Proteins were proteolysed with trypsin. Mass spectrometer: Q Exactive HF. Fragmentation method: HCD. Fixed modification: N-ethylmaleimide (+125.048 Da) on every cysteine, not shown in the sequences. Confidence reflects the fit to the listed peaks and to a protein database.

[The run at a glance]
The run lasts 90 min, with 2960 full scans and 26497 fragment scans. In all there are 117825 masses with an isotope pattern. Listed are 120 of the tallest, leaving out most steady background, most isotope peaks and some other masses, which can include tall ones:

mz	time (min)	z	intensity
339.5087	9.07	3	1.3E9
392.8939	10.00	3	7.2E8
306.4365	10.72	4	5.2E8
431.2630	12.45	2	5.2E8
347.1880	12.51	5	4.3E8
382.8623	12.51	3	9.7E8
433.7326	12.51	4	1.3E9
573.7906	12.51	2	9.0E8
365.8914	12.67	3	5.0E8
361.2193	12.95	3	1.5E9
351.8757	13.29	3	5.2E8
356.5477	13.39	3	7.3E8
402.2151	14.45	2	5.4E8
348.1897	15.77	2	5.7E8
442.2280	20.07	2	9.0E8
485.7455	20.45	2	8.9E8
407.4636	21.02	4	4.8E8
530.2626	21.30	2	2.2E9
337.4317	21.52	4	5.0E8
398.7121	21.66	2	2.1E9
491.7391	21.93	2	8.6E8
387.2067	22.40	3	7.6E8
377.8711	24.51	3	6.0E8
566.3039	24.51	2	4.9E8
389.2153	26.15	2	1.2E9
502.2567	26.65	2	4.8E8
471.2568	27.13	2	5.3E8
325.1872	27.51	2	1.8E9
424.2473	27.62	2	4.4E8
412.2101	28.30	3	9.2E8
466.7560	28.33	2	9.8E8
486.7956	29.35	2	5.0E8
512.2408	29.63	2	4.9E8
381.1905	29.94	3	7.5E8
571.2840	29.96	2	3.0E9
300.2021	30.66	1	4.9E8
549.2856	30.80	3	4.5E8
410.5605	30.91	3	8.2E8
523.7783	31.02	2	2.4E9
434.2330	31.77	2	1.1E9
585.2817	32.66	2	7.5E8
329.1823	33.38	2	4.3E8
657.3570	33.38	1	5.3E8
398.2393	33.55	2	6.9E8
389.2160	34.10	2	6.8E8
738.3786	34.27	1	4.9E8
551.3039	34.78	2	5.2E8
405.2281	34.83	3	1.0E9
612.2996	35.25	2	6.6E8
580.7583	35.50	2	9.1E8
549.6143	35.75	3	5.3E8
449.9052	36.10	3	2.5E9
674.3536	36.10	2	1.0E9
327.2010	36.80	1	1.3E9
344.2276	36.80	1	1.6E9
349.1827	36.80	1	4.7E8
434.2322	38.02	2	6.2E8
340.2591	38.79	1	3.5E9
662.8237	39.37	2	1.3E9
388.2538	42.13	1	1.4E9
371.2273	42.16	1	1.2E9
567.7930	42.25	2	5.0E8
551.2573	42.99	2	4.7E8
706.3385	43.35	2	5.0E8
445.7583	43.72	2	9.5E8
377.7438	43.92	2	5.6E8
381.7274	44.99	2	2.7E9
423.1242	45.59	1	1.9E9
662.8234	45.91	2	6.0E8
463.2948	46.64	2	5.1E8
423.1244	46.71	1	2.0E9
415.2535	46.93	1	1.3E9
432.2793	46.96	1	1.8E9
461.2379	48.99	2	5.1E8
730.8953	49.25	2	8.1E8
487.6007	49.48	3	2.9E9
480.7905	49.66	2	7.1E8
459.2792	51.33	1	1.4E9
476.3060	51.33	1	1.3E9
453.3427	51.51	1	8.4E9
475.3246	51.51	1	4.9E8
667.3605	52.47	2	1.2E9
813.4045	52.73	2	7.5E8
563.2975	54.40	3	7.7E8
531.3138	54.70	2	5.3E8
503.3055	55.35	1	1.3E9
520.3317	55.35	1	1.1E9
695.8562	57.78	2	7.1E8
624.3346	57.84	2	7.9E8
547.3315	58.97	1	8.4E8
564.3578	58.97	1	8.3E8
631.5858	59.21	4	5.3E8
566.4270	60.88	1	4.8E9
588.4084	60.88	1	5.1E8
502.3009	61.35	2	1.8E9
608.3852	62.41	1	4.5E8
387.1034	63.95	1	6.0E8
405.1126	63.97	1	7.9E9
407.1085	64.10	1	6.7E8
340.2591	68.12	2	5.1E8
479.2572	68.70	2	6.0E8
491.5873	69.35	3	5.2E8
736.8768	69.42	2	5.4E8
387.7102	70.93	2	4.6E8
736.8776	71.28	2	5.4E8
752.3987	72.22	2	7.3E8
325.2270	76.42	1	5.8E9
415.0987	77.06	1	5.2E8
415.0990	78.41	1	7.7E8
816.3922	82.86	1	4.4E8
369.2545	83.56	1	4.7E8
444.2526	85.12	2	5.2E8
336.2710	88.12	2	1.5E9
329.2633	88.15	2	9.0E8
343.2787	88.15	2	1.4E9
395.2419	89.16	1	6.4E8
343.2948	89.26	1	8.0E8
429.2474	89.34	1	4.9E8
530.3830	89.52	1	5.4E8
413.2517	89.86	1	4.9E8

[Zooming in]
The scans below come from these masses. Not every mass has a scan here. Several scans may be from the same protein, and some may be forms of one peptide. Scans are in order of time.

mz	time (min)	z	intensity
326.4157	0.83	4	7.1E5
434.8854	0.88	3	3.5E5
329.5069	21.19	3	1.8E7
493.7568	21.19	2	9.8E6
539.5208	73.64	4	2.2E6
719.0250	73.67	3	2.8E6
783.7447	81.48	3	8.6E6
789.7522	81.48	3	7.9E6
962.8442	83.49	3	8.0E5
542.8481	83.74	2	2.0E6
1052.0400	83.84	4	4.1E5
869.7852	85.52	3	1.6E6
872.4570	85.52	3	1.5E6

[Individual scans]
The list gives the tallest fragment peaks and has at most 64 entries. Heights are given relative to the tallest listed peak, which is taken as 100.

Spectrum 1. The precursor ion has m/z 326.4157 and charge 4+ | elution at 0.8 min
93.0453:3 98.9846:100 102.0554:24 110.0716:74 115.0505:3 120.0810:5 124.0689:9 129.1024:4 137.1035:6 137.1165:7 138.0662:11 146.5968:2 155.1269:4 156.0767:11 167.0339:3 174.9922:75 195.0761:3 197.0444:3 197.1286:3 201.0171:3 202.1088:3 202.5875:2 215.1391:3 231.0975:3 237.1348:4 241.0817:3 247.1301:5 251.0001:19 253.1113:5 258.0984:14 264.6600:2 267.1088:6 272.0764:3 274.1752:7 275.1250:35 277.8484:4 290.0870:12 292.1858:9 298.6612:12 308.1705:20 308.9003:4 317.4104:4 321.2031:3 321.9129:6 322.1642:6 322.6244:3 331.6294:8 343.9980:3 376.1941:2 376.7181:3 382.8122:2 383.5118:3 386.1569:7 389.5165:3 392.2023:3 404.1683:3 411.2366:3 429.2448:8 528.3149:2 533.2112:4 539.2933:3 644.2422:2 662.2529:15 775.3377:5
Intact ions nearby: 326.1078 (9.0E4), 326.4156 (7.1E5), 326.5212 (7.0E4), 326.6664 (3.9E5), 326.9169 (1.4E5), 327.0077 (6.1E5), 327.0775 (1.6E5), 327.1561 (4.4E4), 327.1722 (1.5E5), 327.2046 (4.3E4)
Putative peptide: HHEEEIVHHK(+8) (0.99)
Marked peaks:
155.1269: y1
292.1858: y2
146.5968: y2++
429.2448: y3
528.3149: y4
264.6600: y4++
321.2031: y5++
275.1250: b2
138.0662: b2++
404.1683: b3
202.5875: b3++
533.2112: b4
267.1088: b4++
662.2529: b5
331.6294: b5++
775.3377: b6
383.5118: b9+++
137.1165: y1-H2O
274.1752: y2-H2O
411.2366: y3-H2O
376.7181: y6-H2O++
386.1569: b3-H2O
644.2422: b5-H2O
322.6244: b5-H2O++
247.1301: a2
321.9129: precursor-H2O++++
102.0554: imm. E
110.0716: imm. H
322.1642: precursor-H2O++++ 13C

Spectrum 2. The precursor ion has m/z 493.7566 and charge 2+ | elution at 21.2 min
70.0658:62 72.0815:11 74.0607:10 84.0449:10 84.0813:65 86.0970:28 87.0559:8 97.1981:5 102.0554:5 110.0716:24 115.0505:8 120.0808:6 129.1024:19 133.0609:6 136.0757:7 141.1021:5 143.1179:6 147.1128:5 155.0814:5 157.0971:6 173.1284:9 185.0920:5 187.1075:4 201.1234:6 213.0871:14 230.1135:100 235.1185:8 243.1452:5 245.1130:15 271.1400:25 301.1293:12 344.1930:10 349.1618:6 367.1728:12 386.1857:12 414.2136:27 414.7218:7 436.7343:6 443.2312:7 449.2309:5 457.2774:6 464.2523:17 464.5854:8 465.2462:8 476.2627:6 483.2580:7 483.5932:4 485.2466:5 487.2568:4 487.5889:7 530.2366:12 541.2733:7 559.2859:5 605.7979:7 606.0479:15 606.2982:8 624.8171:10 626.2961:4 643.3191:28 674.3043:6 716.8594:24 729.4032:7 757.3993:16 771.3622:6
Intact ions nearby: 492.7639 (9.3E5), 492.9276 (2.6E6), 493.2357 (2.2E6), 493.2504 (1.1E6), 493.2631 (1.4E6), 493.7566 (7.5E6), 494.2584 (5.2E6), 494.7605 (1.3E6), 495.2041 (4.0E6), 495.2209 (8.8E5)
Putative peptide: TK(gg)IYHPN (0.99)
Marked peaks:
133.0609: y1
230.1135: y2
367.1728: y3
530.2366: y4
643.3191: y5
443.2312: y6++
344.1930: b2
457.2774: b3
757.3993: b5
115.0505: y1-H2O
213.0871: y2-NH3
349.1618: y3-H2O
626.2961: y5-NH3
74.0607: a1
729.4032: a5
485.2466: precursor-NH3++
235.1185: int HP
301.1293: int YH
414.2136: int IYH
70.0658: imm. P
86.0970: imm. L/I
87.0559: imm. N
110.0716: imm. H
136.0757: imm. Y

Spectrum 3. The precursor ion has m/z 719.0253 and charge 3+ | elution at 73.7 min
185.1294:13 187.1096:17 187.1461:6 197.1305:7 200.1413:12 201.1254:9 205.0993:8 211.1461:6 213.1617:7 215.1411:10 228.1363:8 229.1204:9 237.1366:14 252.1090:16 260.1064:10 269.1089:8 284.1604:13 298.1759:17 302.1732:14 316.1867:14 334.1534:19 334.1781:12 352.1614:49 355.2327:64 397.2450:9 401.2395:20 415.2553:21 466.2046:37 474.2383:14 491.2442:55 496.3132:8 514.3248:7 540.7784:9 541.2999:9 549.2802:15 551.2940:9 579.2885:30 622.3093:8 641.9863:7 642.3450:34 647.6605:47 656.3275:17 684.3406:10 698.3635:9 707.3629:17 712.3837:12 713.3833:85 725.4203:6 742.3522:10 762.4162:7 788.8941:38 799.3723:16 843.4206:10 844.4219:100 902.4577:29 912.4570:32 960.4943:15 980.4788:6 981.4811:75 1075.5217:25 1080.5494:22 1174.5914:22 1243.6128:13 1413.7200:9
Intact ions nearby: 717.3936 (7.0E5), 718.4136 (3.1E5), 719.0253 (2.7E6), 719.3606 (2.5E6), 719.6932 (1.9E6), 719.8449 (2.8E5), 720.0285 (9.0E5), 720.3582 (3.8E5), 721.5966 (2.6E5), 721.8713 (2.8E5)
Putative peptide: DVHNIYGLYVHMATADGLR(+10) (0.99)
Marked peaks:
185.1294: y1
355.2327: y3
541.2999: y5
642.3450: y6
713.3833: y7
844.4219: y8
981.4811: y9
491.2442: y9++
1080.5494: y10
540.7784: y10++
1243.6128: y11
622.3093: y11++
1413.7200: y13
707.3629: y13++
788.8941: y14++
902.4577: y16++
647.6605: y17+++
352.1614: b3
466.2046: b4
579.2885: b5
742.3522: b6
799.3723: b7
912.4570: b8
1075.5217: b9
1174.5914: b10
656.3275: b11++
698.3635: y13-H2O++
334.1534: b3-H2O
187.1096: a2
551.2940: a5
200.1413: int NI-CO
228.1363: int NI
237.1366: int VH
252.1090: int HN
269.1089: int HM
334.1781: int IYG

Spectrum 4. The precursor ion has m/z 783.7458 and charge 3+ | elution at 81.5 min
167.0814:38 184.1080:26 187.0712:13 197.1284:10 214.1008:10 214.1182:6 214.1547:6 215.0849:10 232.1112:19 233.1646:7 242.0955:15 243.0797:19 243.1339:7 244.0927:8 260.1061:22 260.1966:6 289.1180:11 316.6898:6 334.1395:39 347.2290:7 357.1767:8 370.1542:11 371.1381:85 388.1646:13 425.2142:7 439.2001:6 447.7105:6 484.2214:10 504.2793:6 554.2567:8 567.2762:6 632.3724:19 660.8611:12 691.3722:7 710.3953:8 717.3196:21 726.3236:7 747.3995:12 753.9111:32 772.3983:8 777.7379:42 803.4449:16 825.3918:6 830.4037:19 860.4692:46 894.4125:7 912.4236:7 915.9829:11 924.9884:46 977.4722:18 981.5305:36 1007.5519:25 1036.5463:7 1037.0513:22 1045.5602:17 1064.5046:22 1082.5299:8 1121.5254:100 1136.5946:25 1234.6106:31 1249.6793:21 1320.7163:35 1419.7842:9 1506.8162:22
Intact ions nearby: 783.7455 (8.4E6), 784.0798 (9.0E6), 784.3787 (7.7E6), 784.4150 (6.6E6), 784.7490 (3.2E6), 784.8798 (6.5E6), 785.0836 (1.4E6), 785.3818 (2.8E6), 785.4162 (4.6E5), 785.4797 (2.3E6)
Putative peptide: QMQLENVSVALEFLDRESIK (0.99)
Marked peaks:
260.1966: y2
347.2290: y3
632.3724: y5
316.6898: y5++
747.3995: y6
1007.5519: y8
504.2793: y8++
1136.5946: y9
1249.6793: y10
1320.7163: y11
660.8611: y11++
1419.7842: y12
710.3953: y12++
1506.8162: y13
753.9111: y13++
803.4449: y14++
924.9884: y16++
981.5305: y17++
1045.5602: y18++
260.1061: b2
388.1646: b3
915.9829: y16-H2O++
1036.5463: y18-H2O++
1037.0513: y18-NH3++
242.0955: b2-H2O
243.0797: b2-NH3
370.1542: b3-H2O
371.1381: b3-NH3
484.2214: b4-NH3
726.3236: b6-H2O
825.3918: b7-H2O
912.4236: b8-H2O
1082.5299: b10-H2O
232.1112: a2
777.7379: precursor-H2O+++
214.1182: int NV
243.1339: int LE
244.0927: int EN
357.1767: int LEN

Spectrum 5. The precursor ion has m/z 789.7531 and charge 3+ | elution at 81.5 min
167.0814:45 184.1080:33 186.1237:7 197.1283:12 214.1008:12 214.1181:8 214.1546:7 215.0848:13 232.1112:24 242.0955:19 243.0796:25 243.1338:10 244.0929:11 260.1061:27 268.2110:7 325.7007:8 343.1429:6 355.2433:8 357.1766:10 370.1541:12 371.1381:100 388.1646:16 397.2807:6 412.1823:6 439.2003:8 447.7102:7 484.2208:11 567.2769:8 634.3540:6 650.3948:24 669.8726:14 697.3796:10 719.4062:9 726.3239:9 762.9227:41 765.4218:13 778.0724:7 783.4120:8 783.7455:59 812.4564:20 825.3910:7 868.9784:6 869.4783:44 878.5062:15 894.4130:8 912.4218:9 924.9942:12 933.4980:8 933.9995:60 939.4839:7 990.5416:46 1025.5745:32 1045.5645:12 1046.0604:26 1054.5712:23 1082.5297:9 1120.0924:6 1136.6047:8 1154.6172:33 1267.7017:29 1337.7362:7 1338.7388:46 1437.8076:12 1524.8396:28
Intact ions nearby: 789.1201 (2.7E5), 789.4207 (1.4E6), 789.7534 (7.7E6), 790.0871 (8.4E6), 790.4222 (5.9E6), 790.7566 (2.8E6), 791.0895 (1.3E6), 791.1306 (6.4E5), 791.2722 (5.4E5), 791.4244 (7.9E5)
Compared with scan 4, the neutral mass is about 18.02 Da heavier. Recurring here: scan 4's b2 and b3. Shifted by that mass, divided by the ion's charge: scan 4's y5 to 650.3948, y5++ to 325.7007, y6 to 765.4218, y8 to 1025.5745, y9 to 1154.6172.
Putative peptide: QMQLENVSVALEFLDR(+10)ESIK(+8) (0.99)
Marked peaks:
268.2110: y2
355.2433: y3
650.3948: y5
325.7007: y5++
765.4218: y6
878.5062: y7
1025.5745: y8
1154.6172: y9
1267.7017: y10
634.3540: y10++
1338.7388: y11
669.8726: y11++
1437.8076: y12
719.4062: y12++
1524.8396: y13
762.9227: y13++
812.4564: y14++
869.4783: y15++
933.9995: y16++
990.5416: y17++
1054.5712: y18++
1120.0924: y19++
260.1061: b2
388.1646: b3
1136.6047: y9-H2O
924.9942: y16-H2O++
1045.5645: y18-H2O++
1046.0604: y18-NH3++
242.0955: b2-H2O
243.0796: b2-NH3
370.1541: b3-H2O
371.1381: b3-NH3
484.2208: b4-NH3
726.3239: b6-H2O
825.3910: b7-H2O
912.4218: b8-H2O
1082.5297: b10-H2O
232.1112: a2
783.7455: precursor-H2O+++
186.1237: int NV-CO
214.1181: int NV
243.1338: int LE
244.0929: int EN
357.1766: int LEN

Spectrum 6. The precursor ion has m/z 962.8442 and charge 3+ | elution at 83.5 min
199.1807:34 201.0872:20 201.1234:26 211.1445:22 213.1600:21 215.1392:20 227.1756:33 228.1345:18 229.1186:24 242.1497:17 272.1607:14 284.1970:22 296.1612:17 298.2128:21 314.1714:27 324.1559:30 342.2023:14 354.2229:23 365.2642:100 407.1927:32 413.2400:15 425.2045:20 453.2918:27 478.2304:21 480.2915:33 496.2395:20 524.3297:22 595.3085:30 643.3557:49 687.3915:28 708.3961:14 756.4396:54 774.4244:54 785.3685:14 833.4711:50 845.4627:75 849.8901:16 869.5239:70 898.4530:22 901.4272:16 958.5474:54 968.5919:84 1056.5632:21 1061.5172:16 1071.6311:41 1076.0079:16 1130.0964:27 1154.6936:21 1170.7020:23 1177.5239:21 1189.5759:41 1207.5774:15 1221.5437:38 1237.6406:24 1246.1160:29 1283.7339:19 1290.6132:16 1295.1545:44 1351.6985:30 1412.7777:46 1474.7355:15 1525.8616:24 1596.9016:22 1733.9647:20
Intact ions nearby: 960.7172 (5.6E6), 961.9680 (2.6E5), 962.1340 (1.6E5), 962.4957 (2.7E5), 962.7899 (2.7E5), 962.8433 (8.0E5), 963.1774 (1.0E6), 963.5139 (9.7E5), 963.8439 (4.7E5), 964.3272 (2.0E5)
Putative peptide: ALLDSQFSYQHAIEESVVLIYDPIK(+8) (0.99)
Marked peaks:
365.2642: y3
480.2915: y4
643.3557: y5
756.4396: y6
869.5239: y7
968.5919: y8
1154.6936: y10
1283.7339: y11
1412.7777: y12
1525.8616: y13
1596.9016: y14
1733.9647: y15
1056.5632: y18++
1130.0964: y19++
1237.6406: y21++
1295.1545: y22++
1351.6985: y23++
298.2128: b3
413.2400: b4
1290.6132: b11
1474.7355: b13
901.4272: b16-H2O++
199.1807: int LL-CO
201.1234: int LD-CO
211.1445: int PI
213.1600: int VL
227.1756: int LL
229.1186: int LD
296.1612: int AIE-H2O
314.1714: int AIE
342.2023: int LLD

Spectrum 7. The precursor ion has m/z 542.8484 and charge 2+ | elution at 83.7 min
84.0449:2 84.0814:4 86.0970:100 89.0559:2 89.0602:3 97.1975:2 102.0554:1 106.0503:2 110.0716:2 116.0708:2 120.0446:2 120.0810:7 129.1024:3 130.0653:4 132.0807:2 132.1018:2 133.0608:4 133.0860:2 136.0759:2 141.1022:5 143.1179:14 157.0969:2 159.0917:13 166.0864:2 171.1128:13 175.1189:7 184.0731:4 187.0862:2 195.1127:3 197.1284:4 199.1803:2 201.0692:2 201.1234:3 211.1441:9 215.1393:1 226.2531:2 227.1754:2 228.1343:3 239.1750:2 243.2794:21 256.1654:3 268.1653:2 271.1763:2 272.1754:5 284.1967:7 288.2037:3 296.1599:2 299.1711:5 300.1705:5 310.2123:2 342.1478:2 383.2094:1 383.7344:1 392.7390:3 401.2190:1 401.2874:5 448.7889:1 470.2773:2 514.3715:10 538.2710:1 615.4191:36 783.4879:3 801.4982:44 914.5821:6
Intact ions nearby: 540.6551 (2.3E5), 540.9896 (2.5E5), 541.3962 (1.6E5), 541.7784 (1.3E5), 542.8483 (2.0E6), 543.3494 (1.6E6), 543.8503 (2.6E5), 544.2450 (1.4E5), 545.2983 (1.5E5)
Putative peptide: GLIWTIILR (0.99)
Marked peaks:
175.1189: y1
288.2037: y2
401.2874: y3
514.3715: y4
615.4191: y5
801.4982: y6
914.5821: y7
171.1128: b2
284.1967: b3
470.2773: b4
271.1763: y2-NH3
783.4879: y6-H2O
392.7390: y6-NH3++
448.7889: y7-H2O++
143.1179: a2
197.1284: int TI-H2O
199.1803: int LI-CO
215.1393: int TI
227.1754: int LI
272.1754: int IW-CO
300.1705: int IW
383.2094: int IWT-H2O
401.2190: int IWT
86.0970: imm. L/I
159.0917: imm. W

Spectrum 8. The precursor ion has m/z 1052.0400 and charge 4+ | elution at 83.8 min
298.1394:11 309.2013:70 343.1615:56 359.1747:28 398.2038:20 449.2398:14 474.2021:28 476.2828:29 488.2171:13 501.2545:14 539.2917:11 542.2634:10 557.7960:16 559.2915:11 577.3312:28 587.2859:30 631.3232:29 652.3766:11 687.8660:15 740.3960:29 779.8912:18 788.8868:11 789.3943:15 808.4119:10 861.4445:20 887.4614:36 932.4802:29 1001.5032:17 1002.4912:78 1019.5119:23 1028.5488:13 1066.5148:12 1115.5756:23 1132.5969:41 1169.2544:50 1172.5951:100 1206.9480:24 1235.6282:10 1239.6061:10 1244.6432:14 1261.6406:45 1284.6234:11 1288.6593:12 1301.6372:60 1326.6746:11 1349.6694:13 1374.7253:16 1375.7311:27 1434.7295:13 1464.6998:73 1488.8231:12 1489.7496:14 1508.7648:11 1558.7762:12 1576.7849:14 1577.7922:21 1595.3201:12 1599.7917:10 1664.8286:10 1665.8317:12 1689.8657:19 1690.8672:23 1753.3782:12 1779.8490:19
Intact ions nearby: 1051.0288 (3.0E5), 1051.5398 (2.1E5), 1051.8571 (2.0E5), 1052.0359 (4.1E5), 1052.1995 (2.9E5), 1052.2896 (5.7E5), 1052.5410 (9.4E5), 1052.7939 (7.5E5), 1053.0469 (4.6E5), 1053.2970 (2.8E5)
Putative peptide: VENMIIPAQGHFGISAATGGLADDHDVLSFLTFQLTEPGK(+8) (0.90)
Marked peaks:
309.2013: y3
539.2917: y5
652.3766: y6
1028.5488: y9
1375.7311: y12
1488.8231: y13
1349.6694: y26++
1434.7295: y28++
1576.7849: y30++
1753.3782: y34++
1169.2544: y34+++
1206.9480: y35+++
1244.6432: y36+++
343.1615: b3
474.2021: b4
587.2859: b5
1665.8317: b16
1261.6406: y24-H2O++
1172.5951: b11-H2O
1489.7496: b14-H2O
1577.7922: b15-NH3
789.3943: b15-NH3++
559.2915: a5
359.1747: int NMI
449.2398: int SFLT
488.2171: int ENMI

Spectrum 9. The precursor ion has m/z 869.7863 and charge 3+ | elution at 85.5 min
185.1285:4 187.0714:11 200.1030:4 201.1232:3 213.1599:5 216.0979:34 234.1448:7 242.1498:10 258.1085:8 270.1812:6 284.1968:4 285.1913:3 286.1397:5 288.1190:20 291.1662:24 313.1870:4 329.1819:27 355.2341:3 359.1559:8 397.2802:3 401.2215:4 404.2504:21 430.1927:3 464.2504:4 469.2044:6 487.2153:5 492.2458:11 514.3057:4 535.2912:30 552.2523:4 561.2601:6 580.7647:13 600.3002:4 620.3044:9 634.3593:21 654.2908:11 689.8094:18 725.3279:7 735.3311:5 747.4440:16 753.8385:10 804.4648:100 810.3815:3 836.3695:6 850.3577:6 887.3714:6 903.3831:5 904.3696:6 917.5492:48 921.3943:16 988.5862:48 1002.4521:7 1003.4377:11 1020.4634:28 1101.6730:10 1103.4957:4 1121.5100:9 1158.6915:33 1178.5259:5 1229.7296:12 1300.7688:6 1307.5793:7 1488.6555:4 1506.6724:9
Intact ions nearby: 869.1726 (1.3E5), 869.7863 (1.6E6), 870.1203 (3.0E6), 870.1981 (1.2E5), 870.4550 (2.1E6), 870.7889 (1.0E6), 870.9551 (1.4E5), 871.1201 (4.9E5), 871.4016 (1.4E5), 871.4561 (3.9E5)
Putative peptide: TNLYQDDAVTGEAAGLALGLVMLGSK (0.99)
Marked peaks:
234.1448: y2
291.1662: y3
404.2504: y4
535.2912: y5
634.3593: y6
747.4440: y7
804.4648: y8
917.5492: y9
988.5862: y10
1101.6730: y11
1158.6915: y12
1229.7296: y13
1300.7688: y14
216.0979: b2
329.1819: b3
492.2458: b4
620.3044: b5
735.3311: b6
850.3577: b7
921.3943: b8
1020.4634: b9
1121.5100: b10
1178.5259: b11
1307.5793: b12
1506.6724: b15
903.3831: b8-H2O
904.3696: b8-NH3
1002.4521: b9-H2O
1003.4377: b9-NH3
1103.4957: b10-H2O
1488.6555: b15-H2O
464.2504: a4
185.1285: int LA
187.0714: int DA
200.1030: int AAG
201.1232: int VT
213.1599: int LV
242.1498: int AGL
258.1085: int GEA
270.1812: int GLV
284.1968: int LGL
286.1397: int DAV
288.1190: int TGE
313.1870: int AAGL
355.2341: int GLAL
359.1559: int TGEA
401.2215: int GLVM

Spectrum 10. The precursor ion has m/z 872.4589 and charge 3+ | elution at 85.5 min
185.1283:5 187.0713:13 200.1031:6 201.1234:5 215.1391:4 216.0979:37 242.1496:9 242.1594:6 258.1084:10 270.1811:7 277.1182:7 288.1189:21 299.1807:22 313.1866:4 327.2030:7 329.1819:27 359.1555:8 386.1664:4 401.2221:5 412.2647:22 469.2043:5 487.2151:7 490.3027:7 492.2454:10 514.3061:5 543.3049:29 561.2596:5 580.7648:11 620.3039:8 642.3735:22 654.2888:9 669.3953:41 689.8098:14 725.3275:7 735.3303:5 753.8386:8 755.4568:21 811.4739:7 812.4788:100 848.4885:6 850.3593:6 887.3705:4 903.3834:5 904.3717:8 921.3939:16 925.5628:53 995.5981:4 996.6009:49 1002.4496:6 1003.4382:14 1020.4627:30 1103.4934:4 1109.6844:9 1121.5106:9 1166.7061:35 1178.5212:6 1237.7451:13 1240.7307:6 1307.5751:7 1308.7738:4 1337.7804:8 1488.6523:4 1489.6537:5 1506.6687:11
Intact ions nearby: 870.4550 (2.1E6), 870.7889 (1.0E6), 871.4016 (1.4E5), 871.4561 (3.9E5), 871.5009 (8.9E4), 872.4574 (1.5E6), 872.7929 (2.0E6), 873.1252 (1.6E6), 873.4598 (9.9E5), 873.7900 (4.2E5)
Against scan 9, the neutral mass is about 8.02 Da heavier. Shared peaks include scan 9's b5, b6, b7, b8, b9, b10, b12 and b15. Moved by the same mass: that scan's y2 to 242.1594, y3 to 299.1807, y4 to 412.2647, y5 to 543.3049, y6 to 642.3735.
Putative peptide: TNLYQDDAVTGEAAGLALGLVMLGSK(+8) (0.99)
Marked peaks:
242.1594: y2
299.1807: y3
412.2647: y4
543.3049: y5
642.3735: y6
755.4568: y7
812.4788: y8
925.5628: y9
996.6009: y10
1109.6844: y11
1166.7061: y12
1237.7451: y13
1308.7738: y14
216.0979: b2
329.1819: b3
492.2454: b4
620.3039: b5
735.3303: b6
850.3593: b7
921.3939: b8
1020.4627: b9
1121.5106: b10
1307.5751: b12
1506.6687: b15
903.3834: b8-H2O
904.3717: b8-NH3
1002.4496: b9-H2O
1003.4382: b9-NH3
1103.4934: b10-H2O
1488.6523: b15-H2O
1489.6537: b15-NH3
185.1283: int LA
187.0713: int DA
200.1031: int AAG
201.1234: int VT
242.1496: int AGL
258.1084: int GEA
270.1811: int GLV
288.1189: int TGE
313.1866: int AAGL
359.1555: int TGEA
401.2221: int GLVM

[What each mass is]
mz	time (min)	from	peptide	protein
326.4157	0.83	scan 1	HHEEEIVHHK(+8)	-
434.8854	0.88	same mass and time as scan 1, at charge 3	HHEEEIVHHK(+8)	-
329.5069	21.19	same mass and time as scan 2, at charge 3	TK(gg)IYHPN	ubc-18 (or a close relative)
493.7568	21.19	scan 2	TK(gg)IYHPN	ubc-18 (or a close relative)
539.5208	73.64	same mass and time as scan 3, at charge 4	DVHNIYGLYVHMATADGLR(+10)	-
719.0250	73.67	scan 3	DVHNIYGLYVHMATADGLR(+10)	-
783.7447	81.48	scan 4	QMQLENVSVALEFLDRESIK	-
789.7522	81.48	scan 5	QMQLENVSVALEFLDR(+10)ESIK(+8)	-
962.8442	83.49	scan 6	ALLDSQFSYQHAIEESVVLIYDPIK(+8)	-
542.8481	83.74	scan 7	GLIWTIILR	atn-1
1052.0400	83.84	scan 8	VENMIIPAQGHFGISAATGGLADDHDVLSFLTFQLTEPGK(+8)	-
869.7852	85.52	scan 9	TNLYQDDAVTGEAAGLALGLVMLGSK	-
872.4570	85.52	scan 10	TNLYQDDAVTGEAAGLALGLVMLGSK(+8)	-